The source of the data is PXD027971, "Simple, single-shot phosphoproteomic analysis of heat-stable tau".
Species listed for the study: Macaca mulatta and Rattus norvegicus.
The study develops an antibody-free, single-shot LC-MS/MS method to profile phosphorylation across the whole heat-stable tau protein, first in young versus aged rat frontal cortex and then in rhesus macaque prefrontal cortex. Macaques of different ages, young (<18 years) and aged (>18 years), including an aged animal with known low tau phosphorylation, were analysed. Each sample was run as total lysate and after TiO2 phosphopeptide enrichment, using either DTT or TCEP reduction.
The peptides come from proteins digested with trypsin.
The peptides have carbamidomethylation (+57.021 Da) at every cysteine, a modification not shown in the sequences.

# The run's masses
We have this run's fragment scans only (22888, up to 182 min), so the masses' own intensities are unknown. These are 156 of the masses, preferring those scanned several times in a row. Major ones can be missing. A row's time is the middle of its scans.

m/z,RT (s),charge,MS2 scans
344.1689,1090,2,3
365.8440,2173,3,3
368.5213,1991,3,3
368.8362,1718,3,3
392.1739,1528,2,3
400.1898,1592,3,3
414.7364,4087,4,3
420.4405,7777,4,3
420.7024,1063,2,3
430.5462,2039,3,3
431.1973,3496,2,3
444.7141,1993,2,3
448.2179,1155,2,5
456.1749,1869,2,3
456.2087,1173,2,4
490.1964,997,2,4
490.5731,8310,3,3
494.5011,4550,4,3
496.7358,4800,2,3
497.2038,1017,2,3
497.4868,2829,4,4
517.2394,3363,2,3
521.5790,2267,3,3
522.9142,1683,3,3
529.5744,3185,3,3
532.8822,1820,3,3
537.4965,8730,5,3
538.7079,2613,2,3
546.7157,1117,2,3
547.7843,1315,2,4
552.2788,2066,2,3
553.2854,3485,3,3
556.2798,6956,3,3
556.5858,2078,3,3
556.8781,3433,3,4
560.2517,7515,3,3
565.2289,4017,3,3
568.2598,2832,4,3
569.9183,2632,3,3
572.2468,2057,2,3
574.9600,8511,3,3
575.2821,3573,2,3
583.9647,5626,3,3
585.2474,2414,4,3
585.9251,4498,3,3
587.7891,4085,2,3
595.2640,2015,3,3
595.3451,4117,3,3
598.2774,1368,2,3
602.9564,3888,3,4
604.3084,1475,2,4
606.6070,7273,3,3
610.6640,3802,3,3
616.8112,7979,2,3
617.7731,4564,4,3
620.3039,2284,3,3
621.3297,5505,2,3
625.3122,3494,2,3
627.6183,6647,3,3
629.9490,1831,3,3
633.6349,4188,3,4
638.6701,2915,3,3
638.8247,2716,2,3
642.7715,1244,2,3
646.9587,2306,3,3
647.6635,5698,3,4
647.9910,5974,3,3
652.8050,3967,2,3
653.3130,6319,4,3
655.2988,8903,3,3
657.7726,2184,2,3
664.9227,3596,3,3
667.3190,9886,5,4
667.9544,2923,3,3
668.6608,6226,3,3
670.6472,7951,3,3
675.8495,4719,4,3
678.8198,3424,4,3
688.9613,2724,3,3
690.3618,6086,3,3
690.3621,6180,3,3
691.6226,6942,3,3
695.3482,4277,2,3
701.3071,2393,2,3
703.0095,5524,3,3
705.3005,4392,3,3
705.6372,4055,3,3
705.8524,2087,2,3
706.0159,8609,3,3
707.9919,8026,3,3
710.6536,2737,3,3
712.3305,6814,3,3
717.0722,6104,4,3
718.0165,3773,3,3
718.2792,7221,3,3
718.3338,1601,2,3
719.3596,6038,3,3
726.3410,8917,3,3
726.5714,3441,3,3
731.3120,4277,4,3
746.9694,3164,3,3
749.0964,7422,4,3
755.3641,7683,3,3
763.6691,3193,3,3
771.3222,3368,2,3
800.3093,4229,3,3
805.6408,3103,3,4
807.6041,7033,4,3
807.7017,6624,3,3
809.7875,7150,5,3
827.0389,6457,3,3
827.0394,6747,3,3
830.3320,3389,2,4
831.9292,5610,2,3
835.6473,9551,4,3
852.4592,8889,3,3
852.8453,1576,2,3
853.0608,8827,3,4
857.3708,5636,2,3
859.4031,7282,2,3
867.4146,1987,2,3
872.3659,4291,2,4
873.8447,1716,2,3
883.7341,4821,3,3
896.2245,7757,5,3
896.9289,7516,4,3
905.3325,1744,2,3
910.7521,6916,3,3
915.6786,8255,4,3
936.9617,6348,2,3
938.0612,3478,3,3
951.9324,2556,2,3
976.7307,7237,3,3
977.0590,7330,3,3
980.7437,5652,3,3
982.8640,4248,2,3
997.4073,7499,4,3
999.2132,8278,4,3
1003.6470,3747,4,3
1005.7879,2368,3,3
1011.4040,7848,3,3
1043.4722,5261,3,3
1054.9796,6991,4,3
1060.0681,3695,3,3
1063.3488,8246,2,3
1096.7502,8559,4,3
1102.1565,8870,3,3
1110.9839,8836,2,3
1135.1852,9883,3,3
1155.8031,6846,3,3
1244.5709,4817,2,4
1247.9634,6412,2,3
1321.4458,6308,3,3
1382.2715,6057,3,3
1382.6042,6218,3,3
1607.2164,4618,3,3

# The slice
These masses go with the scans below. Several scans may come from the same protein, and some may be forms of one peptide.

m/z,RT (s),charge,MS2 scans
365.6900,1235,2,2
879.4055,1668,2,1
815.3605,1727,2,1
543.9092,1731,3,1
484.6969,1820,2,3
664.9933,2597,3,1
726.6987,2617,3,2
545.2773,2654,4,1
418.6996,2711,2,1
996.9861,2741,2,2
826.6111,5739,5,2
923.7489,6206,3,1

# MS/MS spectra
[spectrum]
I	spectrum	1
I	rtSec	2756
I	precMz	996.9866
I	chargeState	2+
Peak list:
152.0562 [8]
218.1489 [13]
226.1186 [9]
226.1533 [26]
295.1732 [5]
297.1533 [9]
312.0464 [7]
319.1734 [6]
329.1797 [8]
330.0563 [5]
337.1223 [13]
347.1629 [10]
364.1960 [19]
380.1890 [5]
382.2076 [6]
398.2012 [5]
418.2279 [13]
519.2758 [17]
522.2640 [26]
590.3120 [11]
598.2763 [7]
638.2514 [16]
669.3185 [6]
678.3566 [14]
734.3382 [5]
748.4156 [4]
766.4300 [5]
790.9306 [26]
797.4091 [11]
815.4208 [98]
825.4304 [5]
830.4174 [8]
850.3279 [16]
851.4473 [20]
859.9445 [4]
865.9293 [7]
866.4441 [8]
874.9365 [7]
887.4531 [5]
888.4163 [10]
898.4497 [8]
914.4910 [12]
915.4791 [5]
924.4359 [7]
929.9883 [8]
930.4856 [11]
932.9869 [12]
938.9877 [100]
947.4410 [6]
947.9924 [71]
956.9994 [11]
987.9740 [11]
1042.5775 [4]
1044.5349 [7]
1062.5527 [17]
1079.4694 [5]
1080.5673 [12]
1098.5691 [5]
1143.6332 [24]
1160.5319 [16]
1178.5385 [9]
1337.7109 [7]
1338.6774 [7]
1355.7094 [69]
Assignments: 218.1489 [y2 +AK], 418.2279 [y4 +AE], 519.2758 [y5 +T], 590.3120 [y6 +A], 815.4208 [y8 +PQ], 914.4910 [y9 +V], 1042.5775 [y10 +K], 1143.6332 [y11 +T], 1355.7094 [y13 +PD], 678.3566 [y13++], 790.9306 [y15++ +PK], 638.2514 [b6], 850.3279 [b8 +PD], 1079.4694 [b10 +TK], 1178.5385 [b11 +V], 888.4163 [b17++], 329.1797 [y3-H2O], 797.4091 [y8-H2O], 1337.7109 [y13-H2O], 1338.6774 [y13-NH3], 1080.5673 [b11-H3PO4], 1160.5319 [b11-H2O], 874.9365 [b18-H3PO4++], 947.9924 [parent-H3PO4++], 987.9740 [parent-H2O++], 226.1186 [internal PQ], 226.1533 [internal PK], 297.1533 [internal PQA], 398.2012 [internal PQAT], 598.2763 [internal PQATAE]
Ranking:
  SASS(+79.97)PKPDTKVPQATAEAK - 0.85
  SAS(+79.97)SPKPDTKVPQATAEAK - 0.05
  S(+79.97)ASSPKPDTKVPQATAEAK - 0.05
These differ only in where the modification sits.
Protein: Cell cycle exit and neuronal differentiation protein 1 (Cend1, Q5FVI4, Rattus norvegicus)

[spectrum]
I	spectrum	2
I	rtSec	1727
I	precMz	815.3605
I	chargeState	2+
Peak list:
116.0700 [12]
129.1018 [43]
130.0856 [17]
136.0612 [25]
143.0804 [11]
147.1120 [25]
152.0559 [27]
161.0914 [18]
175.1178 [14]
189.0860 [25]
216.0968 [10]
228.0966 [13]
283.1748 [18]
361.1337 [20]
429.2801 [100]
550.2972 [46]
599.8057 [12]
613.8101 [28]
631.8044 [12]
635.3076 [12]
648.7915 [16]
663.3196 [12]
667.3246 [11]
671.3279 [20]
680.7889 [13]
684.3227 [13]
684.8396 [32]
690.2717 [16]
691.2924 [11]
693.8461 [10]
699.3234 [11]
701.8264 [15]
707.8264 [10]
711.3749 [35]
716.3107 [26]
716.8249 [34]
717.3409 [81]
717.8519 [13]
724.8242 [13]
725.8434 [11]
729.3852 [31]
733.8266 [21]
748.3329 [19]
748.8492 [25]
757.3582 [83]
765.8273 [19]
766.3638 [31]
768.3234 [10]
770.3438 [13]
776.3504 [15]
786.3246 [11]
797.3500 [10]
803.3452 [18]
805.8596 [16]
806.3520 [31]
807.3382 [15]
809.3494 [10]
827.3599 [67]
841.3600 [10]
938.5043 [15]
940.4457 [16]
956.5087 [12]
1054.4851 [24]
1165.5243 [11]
Assignments: 147.1120 [y1 +K], 429.2801 [y4 +PGK], 770.3438 [y7 +SSS(+79.97)], 827.3599 [y8 +G], 940.4457 [y9 +L], 1054.4851 [y10 +N], 189.0860 [b2 +ST], 361.1337 [b4 +GD], 690.2717 [b7 +SQN], 803.3452 [b8 +L], 129.1018 [y1-H2O], 130.0856 [y1-NH3], 729.3852 [y8-H3PO4], 809.3494 [y8-H2O], 956.5087 [y10-H3PO4], 1165.5243 [y11-NH3], 228.0966 [b3-H2O], 786.3246 [b8-NH3], 161.0914 [a2], 766.3638 [parent-H3PO4++], 806.3520 [parent-H2O++], 283.1748 [internal PGK]
Ranking:
  STGDSQNLGSSS(+79.97)PGKK - 0.90
  STGDSQNLGSS(+79.97)SPGKK - 0.05
These differ only in where the modification sits.
Protein: Growth arrest-specific protein 7 (Gas7, A0A8I5ZM72, Rattus norvegicus)

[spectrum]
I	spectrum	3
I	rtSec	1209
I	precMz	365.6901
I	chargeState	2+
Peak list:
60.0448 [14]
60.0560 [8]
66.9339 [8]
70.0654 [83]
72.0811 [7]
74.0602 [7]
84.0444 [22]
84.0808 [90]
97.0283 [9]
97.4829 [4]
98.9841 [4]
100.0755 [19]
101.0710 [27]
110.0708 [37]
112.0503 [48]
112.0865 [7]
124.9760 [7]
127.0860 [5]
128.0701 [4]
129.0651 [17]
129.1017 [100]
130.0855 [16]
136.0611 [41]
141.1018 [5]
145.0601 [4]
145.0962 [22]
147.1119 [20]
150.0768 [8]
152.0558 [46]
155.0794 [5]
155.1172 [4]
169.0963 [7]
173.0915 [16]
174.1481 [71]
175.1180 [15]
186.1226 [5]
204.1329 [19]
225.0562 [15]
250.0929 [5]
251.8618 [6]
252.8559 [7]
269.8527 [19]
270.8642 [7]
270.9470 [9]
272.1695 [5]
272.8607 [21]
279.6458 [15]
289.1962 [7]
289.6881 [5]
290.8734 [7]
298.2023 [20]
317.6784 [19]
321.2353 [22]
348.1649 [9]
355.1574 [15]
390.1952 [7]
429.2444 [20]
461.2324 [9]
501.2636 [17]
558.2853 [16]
Assignments: 147.1119 [y1 +K], 204.1329 [y2 +G], 390.1952 [y4 +AD], 461.2324 [y5 +A], 558.2853 [y6 +P], 279.6458 [y6++], 173.0915 [b2 +AT], 129.1017 [y1-H2O], 130.0855 [y1-NH3], 186.1226 [y2-H2O], 155.0794 [b2-H2O], 145.0962 [a2], 355.1574 [internal PAAD], 70.0654 [Imm-P], 74.0602 [Imm-T], 84.0808 [Imm-K-NH3]
Ranking:
  ATPAADGK - 0.85
Protein: Cell cycle exit and neuronal differentiation protein 1 (Cend1, Q5FVI4, Rattus norvegicus)

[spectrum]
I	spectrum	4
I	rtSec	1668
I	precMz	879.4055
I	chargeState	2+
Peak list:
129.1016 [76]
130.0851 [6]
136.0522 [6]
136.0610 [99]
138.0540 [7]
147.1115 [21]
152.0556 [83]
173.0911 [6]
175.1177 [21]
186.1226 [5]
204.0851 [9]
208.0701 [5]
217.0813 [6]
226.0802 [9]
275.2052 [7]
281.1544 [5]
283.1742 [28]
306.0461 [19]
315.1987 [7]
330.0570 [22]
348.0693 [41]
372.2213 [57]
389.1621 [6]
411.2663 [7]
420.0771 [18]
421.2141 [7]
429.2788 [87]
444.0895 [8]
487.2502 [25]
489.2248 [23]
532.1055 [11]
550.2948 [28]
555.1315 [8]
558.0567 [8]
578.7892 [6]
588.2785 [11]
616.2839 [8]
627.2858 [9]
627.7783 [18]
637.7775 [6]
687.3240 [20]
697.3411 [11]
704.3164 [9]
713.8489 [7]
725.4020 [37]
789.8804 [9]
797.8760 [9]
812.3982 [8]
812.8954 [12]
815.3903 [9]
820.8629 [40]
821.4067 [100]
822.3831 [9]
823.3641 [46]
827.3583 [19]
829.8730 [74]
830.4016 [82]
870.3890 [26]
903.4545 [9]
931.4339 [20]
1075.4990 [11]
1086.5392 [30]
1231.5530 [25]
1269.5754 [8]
Against scan 2, the neutral mass is about 128.09 Da heavier. The peaks in common include that scan's y1, y4 and y8. Moved by the same mass: scan 2's b4 to 489.2248 (b5 here), b8 to 931.4339 (b9 here).
Assignments: 147.1115 [y1 +K], 275.2052 [y2 +K], 429.2788 [y4 +PG], 827.3583 [y8], 1269.5754 [y12], 489.2248 [b5], 704.3164 [b7 +SQ], 931.4339 [b9 +NL], 1075.4990 [b11 +GS], 129.1016 [y1-H2O], 130.0851 [y1-NH3], 315.1987 [y3-NH3], 411.2663 [y4-H2O], 1231.5530 [b13-H3PO4], 616.2839 [b13-H3PO4++], 830.4016 [parent-H3PO4++], 870.3890 [parent-H2O++]
Ranking:
  KSTGDSQNLGSSS(+79.97)PGKK - 0.85
Protein: Growth arrest-specific protein 7 (Gas7, A0A8I5ZM72, Rattus norvegicus)

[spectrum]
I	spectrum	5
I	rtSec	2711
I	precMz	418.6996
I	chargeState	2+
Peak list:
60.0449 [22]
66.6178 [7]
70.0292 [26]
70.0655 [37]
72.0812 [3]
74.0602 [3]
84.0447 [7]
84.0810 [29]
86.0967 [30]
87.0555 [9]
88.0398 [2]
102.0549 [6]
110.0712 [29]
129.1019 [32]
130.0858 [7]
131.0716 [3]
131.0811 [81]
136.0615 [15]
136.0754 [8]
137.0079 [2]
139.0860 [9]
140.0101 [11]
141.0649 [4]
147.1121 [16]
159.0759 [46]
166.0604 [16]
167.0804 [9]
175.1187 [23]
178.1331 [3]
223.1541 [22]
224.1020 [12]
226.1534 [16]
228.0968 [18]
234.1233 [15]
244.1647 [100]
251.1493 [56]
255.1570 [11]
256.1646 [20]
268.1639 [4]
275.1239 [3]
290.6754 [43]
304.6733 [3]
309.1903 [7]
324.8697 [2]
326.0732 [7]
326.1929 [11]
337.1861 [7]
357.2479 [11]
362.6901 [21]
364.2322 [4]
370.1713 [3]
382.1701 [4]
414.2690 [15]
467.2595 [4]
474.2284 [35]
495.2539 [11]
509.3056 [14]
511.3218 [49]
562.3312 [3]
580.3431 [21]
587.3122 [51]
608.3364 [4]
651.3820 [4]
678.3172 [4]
Assignments: 147.1121 [y1 +K], 244.1647 [y2 +P], 357.2479 [y3 +L], 414.2690 [y4 +G], 511.3218 [y5 +P], 256.1646 [y5++], 678.3172 [y6 +S(+79.97)], 159.0759 [b2 +SA], 326.0732 [b3 +S(+79.97)], 129.1019 [y1-H2O], 130.0858 [y1-NH3], 226.1534 [y2-H2O], 580.3431 [y6-H3PO4], 290.6754 [y6-H3PO4++], 651.3820 [y7-H3PO4], 326.1929 [y7-H3PO4++], 141.0649 [b2-H2O], 228.0968 [b3-H3PO4], 382.1701 [b5-H3PO4], 495.2539 [b6-H3PO4], 60.0449 [a1], 131.0811 [a2], 268.1639 [internal PGL], 70.0655 [Imm-P], 84.0810 [Imm-K-NH3], 86.0967 [Imm-L/I]
Ranking:
  SAS(+79.97)PGLPK - 0.99
Protein: Protein SET (Set, Q63945, Rattus norvegicus) (or a close relative)

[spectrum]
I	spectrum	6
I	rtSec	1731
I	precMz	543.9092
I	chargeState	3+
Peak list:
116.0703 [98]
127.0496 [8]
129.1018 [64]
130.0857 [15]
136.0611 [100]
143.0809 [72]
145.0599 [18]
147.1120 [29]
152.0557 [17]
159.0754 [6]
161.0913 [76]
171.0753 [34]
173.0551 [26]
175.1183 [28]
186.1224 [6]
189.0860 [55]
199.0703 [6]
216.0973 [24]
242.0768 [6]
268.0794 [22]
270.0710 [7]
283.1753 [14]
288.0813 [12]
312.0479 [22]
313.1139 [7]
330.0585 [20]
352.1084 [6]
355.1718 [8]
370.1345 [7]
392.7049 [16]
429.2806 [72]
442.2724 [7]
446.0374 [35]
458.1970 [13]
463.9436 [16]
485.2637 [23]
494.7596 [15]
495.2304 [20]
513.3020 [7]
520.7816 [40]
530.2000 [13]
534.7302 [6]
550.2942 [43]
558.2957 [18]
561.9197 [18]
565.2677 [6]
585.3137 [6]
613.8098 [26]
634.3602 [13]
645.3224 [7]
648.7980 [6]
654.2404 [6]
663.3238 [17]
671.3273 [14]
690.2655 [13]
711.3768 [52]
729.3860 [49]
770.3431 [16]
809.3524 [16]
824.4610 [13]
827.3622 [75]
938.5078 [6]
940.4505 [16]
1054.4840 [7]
The same neutral mass as scan 2, at another charge and at about the same time. Recurring here: scan 2's b2, b7, y1, y4, y7, y8, y9 and y10.
Assignments: 147.1120 [y1 +K], 429.2806 [y4 +PGK], 770.3431 [y7 +SSS(+79.97)], 827.3622 [y8 +G], 940.4505 [y9 +L], 1054.4840 [y10 +N], 189.0860 [b2 +ST], 690.2655 [b7], 129.1018 [y1-H2O], 130.0857 [y1-NH3], 729.3860 [y8-H3PO4], 809.3524 [y8-H2O], 171.0753 [b2-H2O], 161.0913 [a2], 283.1753 [internal PGK]
Ranking:
  STGDSQNLGSSS(+79.97)PGKK - 0.75
  STGDSQNLGSS(+79.97)SPGKK - 0.15
These differ only in where the modification sits.
Protein: Growth arrest-specific protein 7 (Gas7, A0A8I5ZM72, Rattus norvegicus)

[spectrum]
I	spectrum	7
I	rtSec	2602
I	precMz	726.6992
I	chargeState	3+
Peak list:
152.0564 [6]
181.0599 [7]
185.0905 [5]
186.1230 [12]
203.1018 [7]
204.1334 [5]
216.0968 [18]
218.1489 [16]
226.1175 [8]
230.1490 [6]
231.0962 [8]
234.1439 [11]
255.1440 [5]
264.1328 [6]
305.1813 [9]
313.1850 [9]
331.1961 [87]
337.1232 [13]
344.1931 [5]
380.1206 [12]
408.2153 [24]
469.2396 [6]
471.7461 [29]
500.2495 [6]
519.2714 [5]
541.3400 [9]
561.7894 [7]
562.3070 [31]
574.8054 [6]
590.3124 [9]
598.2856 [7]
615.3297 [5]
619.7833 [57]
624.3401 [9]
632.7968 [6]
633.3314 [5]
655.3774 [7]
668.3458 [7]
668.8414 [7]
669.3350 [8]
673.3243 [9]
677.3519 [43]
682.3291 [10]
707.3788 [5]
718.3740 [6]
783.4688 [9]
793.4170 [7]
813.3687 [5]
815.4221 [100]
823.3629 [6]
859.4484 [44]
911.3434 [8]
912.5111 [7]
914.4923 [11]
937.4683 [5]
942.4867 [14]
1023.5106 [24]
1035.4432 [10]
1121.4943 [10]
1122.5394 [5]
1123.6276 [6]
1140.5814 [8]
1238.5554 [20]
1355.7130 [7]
Relative to scan 1, the neutral mass is about 185.12 Da heavier. Shared peaks include scan 1's y2, y5, y6, y8, y9 and y13. Shifted by that mass: that scan's b6 to 823.3629 (b8 here), b8 to 1035.4432 (b10 here).
Assignments: 218.1489 [y2 +AK], 519.2714 [y5 +TAE], 590.3124 [y6 +A], 718.3740 [y7 +Q], 815.4221 [y8 +P], 408.2153 [y8++], 914.4923 [y9 +V], 1355.7130 [y13], 186.1230 [b2 +GK], 344.1931 [b4 +SA], 823.3629 [b8], 1035.4432 [b10 +PD], 632.7968 [b12++ +TK], 682.3291 [b13++ +V], 255.1440 [b3-H2O], 500.2495 [b6-H3PO4], 937.4683 [b10-H3PO4], 469.2396 [b10-H3PO4++], 673.3243 [b13-H2O++]
Ranking:
  GKSASS(+79.97)PKPDTKVPQATAEAK - 0.70
  GKSAS(+79.97)SPKPDTKVPQATAEAK - 0.20
These differ only in where the modification sits.
Protein: Cell cycle exit and neuronal differentiation protein 1 (Cend1, Q5FVI4, Rattus norvegicus)

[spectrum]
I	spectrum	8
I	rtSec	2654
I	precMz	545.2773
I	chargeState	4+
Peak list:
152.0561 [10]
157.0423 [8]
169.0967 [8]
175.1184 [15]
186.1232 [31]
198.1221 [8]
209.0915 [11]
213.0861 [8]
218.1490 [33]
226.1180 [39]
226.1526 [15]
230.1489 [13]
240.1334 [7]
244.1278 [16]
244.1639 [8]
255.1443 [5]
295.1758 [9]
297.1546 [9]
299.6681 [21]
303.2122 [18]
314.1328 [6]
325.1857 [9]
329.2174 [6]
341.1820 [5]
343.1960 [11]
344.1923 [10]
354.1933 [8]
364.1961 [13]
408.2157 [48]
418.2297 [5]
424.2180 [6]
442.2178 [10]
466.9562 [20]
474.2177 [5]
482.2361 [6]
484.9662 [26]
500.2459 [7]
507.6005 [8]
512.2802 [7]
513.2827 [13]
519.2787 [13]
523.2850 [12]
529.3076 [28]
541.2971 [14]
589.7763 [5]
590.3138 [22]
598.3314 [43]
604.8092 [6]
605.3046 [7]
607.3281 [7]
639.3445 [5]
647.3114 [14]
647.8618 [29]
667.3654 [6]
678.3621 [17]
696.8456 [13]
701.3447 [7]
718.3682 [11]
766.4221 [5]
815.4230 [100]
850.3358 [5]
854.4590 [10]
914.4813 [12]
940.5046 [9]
Relative to scan 1, the neutral mass is about 185.12 Da heavier. Shared peaks include scan 1's y2, y4, y5, y6, y8, y9 and y13++.
Assignments: 218.1490 [y2 +AK], 418.2297 [y4 +AE], 519.2787 [y5 +T], 590.3138 [y6 +A], 718.3682 [y7 +Q], 815.4230 [y8 +P], 408.2157 [y8++], 914.4813 [y9 +V], 678.3621 [y13++], 186.1232 [b2 +GK], 344.1923 [b4 +SA], 701.3447 [y7-NH3], 513.2827 [y10-NH3++], 169.0967 [b2-NH3], 255.1443 [b3-H2O], 500.2459 [b6-H3PO4], 226.1180 [internal ATA-H2O], 244.1278 [internal ATA], 297.1546 [internal PQA], 314.1328 [internal PDT], 325.1857 [internal VPQ], 329.2174 [internal TKV], 341.1820 [internal KPD], 541.2971 [internal PDTKV]
Ranking:
  GKSASS(+79.97)PKPDTKVPQATAEAK - 0.70
  GKSAS(+79.97)SPKPDTKVPQATAEAK - 0.25
These differ only in where the modification sits.
Protein: Cell cycle exit and neuronal differentiation protein 1 (Cend1, Q5FVI4, Rattus norvegicus)

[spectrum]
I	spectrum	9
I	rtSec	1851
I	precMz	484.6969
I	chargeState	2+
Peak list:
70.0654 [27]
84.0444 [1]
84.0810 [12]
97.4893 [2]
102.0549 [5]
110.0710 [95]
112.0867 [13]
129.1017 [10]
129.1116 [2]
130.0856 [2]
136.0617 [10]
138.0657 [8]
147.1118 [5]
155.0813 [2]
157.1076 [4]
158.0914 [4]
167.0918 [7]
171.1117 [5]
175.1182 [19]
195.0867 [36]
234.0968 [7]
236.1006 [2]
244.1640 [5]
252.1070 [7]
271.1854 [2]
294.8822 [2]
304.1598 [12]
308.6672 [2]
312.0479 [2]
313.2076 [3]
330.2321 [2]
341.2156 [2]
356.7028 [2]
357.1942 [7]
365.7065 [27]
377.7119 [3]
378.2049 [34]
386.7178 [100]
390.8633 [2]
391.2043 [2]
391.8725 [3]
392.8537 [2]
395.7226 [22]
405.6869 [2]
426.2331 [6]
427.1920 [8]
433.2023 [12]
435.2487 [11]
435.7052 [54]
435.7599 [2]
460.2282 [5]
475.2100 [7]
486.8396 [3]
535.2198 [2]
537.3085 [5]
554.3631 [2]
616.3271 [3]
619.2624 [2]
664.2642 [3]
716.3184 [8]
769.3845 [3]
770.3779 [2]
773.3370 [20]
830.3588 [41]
Assignments: none
Ranking: none found

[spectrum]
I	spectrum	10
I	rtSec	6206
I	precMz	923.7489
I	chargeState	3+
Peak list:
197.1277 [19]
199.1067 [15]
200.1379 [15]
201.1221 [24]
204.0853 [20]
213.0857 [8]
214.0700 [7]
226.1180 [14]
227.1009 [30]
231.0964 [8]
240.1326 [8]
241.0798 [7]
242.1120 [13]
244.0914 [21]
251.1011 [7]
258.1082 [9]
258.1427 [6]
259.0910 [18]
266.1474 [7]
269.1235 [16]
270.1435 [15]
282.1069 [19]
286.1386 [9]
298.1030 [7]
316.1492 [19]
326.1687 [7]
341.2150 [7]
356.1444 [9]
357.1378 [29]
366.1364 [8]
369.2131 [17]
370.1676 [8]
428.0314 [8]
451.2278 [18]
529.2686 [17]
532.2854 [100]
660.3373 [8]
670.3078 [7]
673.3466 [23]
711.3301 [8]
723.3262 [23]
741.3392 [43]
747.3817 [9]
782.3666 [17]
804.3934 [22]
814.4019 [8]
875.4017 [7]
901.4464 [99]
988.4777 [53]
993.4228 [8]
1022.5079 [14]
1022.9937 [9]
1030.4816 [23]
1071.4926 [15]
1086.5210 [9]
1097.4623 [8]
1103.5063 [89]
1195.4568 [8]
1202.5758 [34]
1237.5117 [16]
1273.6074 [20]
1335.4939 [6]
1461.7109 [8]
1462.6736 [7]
Assignments: 532.2854 [y4], 660.3373 [y5 +Q], 747.3817 [y6 +S], 804.3934 [y7 +G], 901.4464 [y8 +P], 451.2278 [y8++], 988.4777 [y9 +S], 1103.5063 [y10 +D], 1202.5758 [y11 +V], 1273.6074 [y12 +A], 1461.7109 [y14 +ST], 201.1221 [b2 +TV], 1195.4568 [b12], 270.1435 [b3-H3PO4], 369.2131 [b4-H3PO4], 670.3078 [b7-H3PO4], 741.3392 [b8-H3PO4], 1097.4623 [b12-H3PO4], 226.1180 [internal QP], 242.1120 [internal PGS], 244.0914 [internal GDA], 286.1386 [internal VEG], 316.1492 [internal SDL], 357.1378 [internal PGSD], 370.1676 [internal PGSQ]
Ranking:
  TVS(+79.97)VEGDAPGSDLSTAVDSPGSQPPYR - 0.75
  TVSVEGDAPGS(+79.97)DLSTAVDSPGSQPPYR - 0.15
These differ only in where the modification sits.
Protein: IQ motif and Sec7 domain ArfGEF 2 (IQSEC2, A0A1D5QE91, Macaca mulatta)

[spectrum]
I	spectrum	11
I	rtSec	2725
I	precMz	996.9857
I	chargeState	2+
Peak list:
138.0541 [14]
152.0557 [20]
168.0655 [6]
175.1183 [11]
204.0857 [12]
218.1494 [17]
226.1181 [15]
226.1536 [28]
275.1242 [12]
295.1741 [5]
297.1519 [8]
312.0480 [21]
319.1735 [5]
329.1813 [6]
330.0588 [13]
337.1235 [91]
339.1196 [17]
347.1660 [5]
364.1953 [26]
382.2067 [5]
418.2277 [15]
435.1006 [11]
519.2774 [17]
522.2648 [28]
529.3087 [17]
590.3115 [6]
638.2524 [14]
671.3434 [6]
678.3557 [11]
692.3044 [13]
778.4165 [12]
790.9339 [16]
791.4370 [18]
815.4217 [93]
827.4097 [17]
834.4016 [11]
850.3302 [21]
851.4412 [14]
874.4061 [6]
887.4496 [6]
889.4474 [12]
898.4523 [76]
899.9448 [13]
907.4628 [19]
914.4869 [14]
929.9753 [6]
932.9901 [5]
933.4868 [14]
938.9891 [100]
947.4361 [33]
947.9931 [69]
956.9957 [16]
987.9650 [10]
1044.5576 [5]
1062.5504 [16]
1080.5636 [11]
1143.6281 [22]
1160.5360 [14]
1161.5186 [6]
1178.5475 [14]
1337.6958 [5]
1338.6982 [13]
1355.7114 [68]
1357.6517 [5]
Same precursor as scan 1. Shared peaks include scan 1's y5, y6, y8, y9, y11, y13, y13++ and y15++.
Assignments: 218.1494 [y2 +AK], 418.2277 [y4 +AE], 519.2774 [y5 +T], 590.3115 [y6 +A], 815.4217 [y8 +PQ], 914.4869 [y9 +V], 1143.6281 [y11 +TK], 1355.7114 [y13 +PD], 678.3557 [y13++], 790.9339 [y15++ +PK], 638.2524 [b6], 850.3302 [b8 +PD], 1178.5475 [b11 +TKV], 329.1813 [y3-H2O], 1337.6958 [y13-H2O], 1338.6982 [y13-NH3], 1080.5636 [b11-H3PO4], 1160.5360 [b11-H2O], 1161.5186 [b11-NH3], 947.9931 [parent-H3PO4++], 987.9650 [parent-H2O++], 297.1519 [internal PQA], 791.4370 [y15++ iso1]
Ranking:
  SASS(+79.97)PKPDTKVPQATAEAK - 0.65
  S(+79.97)ASSPKPDTKVPQATAEAK - 0.25
  SAS(+79.97)SPKPDTKVPQATAEAK - 0.10
These differ only in where the modification sits.
Protein: Cell cycle exit and neuronal differentiation protein 1 (Cend1, Q5FVI4, Rattus norvegicus)

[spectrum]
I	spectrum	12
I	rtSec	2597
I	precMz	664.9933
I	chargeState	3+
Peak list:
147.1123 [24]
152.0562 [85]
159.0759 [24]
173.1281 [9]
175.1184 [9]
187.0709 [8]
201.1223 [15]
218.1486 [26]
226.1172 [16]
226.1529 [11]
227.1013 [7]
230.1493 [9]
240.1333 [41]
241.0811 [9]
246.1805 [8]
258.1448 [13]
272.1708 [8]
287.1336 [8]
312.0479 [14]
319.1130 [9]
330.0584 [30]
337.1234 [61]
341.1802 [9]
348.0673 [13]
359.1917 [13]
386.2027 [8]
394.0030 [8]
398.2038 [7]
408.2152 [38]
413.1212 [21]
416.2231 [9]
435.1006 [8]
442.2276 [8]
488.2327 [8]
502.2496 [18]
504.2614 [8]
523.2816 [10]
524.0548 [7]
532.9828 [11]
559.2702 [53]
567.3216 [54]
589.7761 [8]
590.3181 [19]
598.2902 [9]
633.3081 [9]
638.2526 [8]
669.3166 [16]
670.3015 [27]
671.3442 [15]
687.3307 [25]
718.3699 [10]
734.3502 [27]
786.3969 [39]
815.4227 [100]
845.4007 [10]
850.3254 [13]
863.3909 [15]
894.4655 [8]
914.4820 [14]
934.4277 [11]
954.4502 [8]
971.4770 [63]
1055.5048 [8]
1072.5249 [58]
The same neutral mass as scan 1, at another charge, but 3 min earlier. The peaks in common include scan 1's b6, b8, y2, y6 and y8.
Assignments: 147.1123 [y1 +K], 218.1486 [y2 +A], 590.3181 [y6], 718.3699 [y7 +Q], 815.4227 [y8 +P], 408.2152 [y8++], 159.0759 [b2 +SA], 638.2526 [b6], 850.3254 [b8 +PD], 589.7761 [b11++ +TKV], 201.1223 [y2-NH3], 502.2496 [y5-NH3], 341.1802 [internal KPD], 398.2038 [internal PQAT], 442.2276 [internal KPDT]
Ranking:
  SASS(+79.97)PKPDTKVPQATAEAK - 0.80
  SAS(+79.97)SPKPDTKVPQATAEAK - 0.15
These differ only in where the modification sits.
Protein: Cell cycle exit and neuronal differentiation protein 1 (Cend1, Q5FVI4, Rattus norvegicus)

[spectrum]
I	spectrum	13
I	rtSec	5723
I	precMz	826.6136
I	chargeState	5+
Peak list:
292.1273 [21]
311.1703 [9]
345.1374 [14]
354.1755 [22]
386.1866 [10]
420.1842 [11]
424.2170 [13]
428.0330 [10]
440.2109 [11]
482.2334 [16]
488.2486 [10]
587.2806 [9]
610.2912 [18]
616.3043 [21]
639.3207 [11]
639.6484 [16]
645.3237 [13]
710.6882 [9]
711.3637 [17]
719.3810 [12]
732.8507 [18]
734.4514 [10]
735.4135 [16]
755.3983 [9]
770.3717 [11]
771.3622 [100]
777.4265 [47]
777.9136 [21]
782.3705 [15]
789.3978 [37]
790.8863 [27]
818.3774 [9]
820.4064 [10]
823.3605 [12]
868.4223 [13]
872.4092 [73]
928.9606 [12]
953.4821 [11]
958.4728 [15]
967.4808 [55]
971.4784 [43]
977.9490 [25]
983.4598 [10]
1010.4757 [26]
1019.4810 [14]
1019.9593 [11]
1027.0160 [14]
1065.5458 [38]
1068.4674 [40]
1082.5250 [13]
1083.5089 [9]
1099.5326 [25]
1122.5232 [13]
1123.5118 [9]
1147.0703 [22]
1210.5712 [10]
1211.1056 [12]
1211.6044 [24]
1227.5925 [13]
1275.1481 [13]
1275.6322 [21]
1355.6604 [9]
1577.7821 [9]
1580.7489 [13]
Assignments: 424.2170 [y4], 587.2806 [y5 +Y], 771.3622 [y7 +PS], 386.1866 [y7++], 872.4092 [y8 +T], 971.4784 [y9 +V], 1099.5326 [y10 +Q], 1227.5925 [y11 +Q], 1355.6604 [y12 +Q], 1580.7489 [y14 +PQ], 790.8863 [y14++], 868.4223 [b7], 732.8507 [b12++], 1577.7821 [b13 +I], 789.3978 [b13++], 967.4808 [b17++], 645.3237 [b17+++], 1065.5458 [b19++ +PV], 710.6882 [b19+++], 1147.0703 [b20++ +Y], 1211.1056 [b21++ +Q], 1210.5712 [y11-NH3], 782.3705 [y14-NH3++], 958.4728 [b17-H2O++], 292.1273 [internal YQ], 354.1755 [internal QQP], 420.1842 [internal YQQ], 482.2334 [internal QQQP], 488.2486 [internal PVYQ], 610.2912 [internal PQQQQ], 616.3043 [internal PVYQQ], 1211.6044 [b21++ iso1]
Ranking:
  RPTEQQQPQPHHIPTSAPVYQQPQQQQVTPSYGGYK - 0.90
Protein: LIM and SH3 domain protein 1 (Lasp1, Q99MZ8, Rattus norvegicus)

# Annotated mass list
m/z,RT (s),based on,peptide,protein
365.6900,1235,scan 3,ATPAADGK,Cend1
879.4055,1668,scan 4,KSTGDSQNLGSSS(+79.97)PGKK,Gas7
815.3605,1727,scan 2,STGDSQNLGSSS(+79.97)PGKK (site uncertain),Gas7
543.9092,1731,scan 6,STGDSQNLGSSS(+79.97)PGKK (site uncertain),Gas7
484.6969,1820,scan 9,unknown,-
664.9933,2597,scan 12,SASS(+79.97)PKPDTKVPQATAEAK (site uncertain),Cend1
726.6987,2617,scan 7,GKSASS(+79.97)PKPDTKVPQATAEAK (site uncertain),Cend1
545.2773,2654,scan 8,GKSASS(+79.97)PKPDTKVPQATAEAK (site uncertain),Cend1
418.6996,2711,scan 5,SAS(+79.97)PGLPK,Set (or a close relative)
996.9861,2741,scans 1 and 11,SASS(+79.97)PKPDTKVPQATAEAK (site uncertain),Cend1
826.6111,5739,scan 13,RPTEQQQPQPHHIPTSAPVYQQPQQQQVTPSYGGYK,Lasp1
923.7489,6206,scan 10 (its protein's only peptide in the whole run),TVS(+79.97)VEGDAPGSDLSTAVDSPGSQPPYR (site uncertain),IQSEC2 (rests on one peptide)

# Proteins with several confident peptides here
- Scans 1, 3, 7, 8, 11 and 12: 3 peptides of Cell cycle exit and neuronal differentiation protein 1 (Cend1, Q5FVI4, Rattus norvegicus). These scans cover residues 5-33 of its 149 residues.
- Scans 2, 4 and 6: 2 peptides of Growth arrest-specific protein 7 (Gas7, A0A8I5ZM72, Rattus norvegicus). These scans cover residues 151-167 of its 476 residues.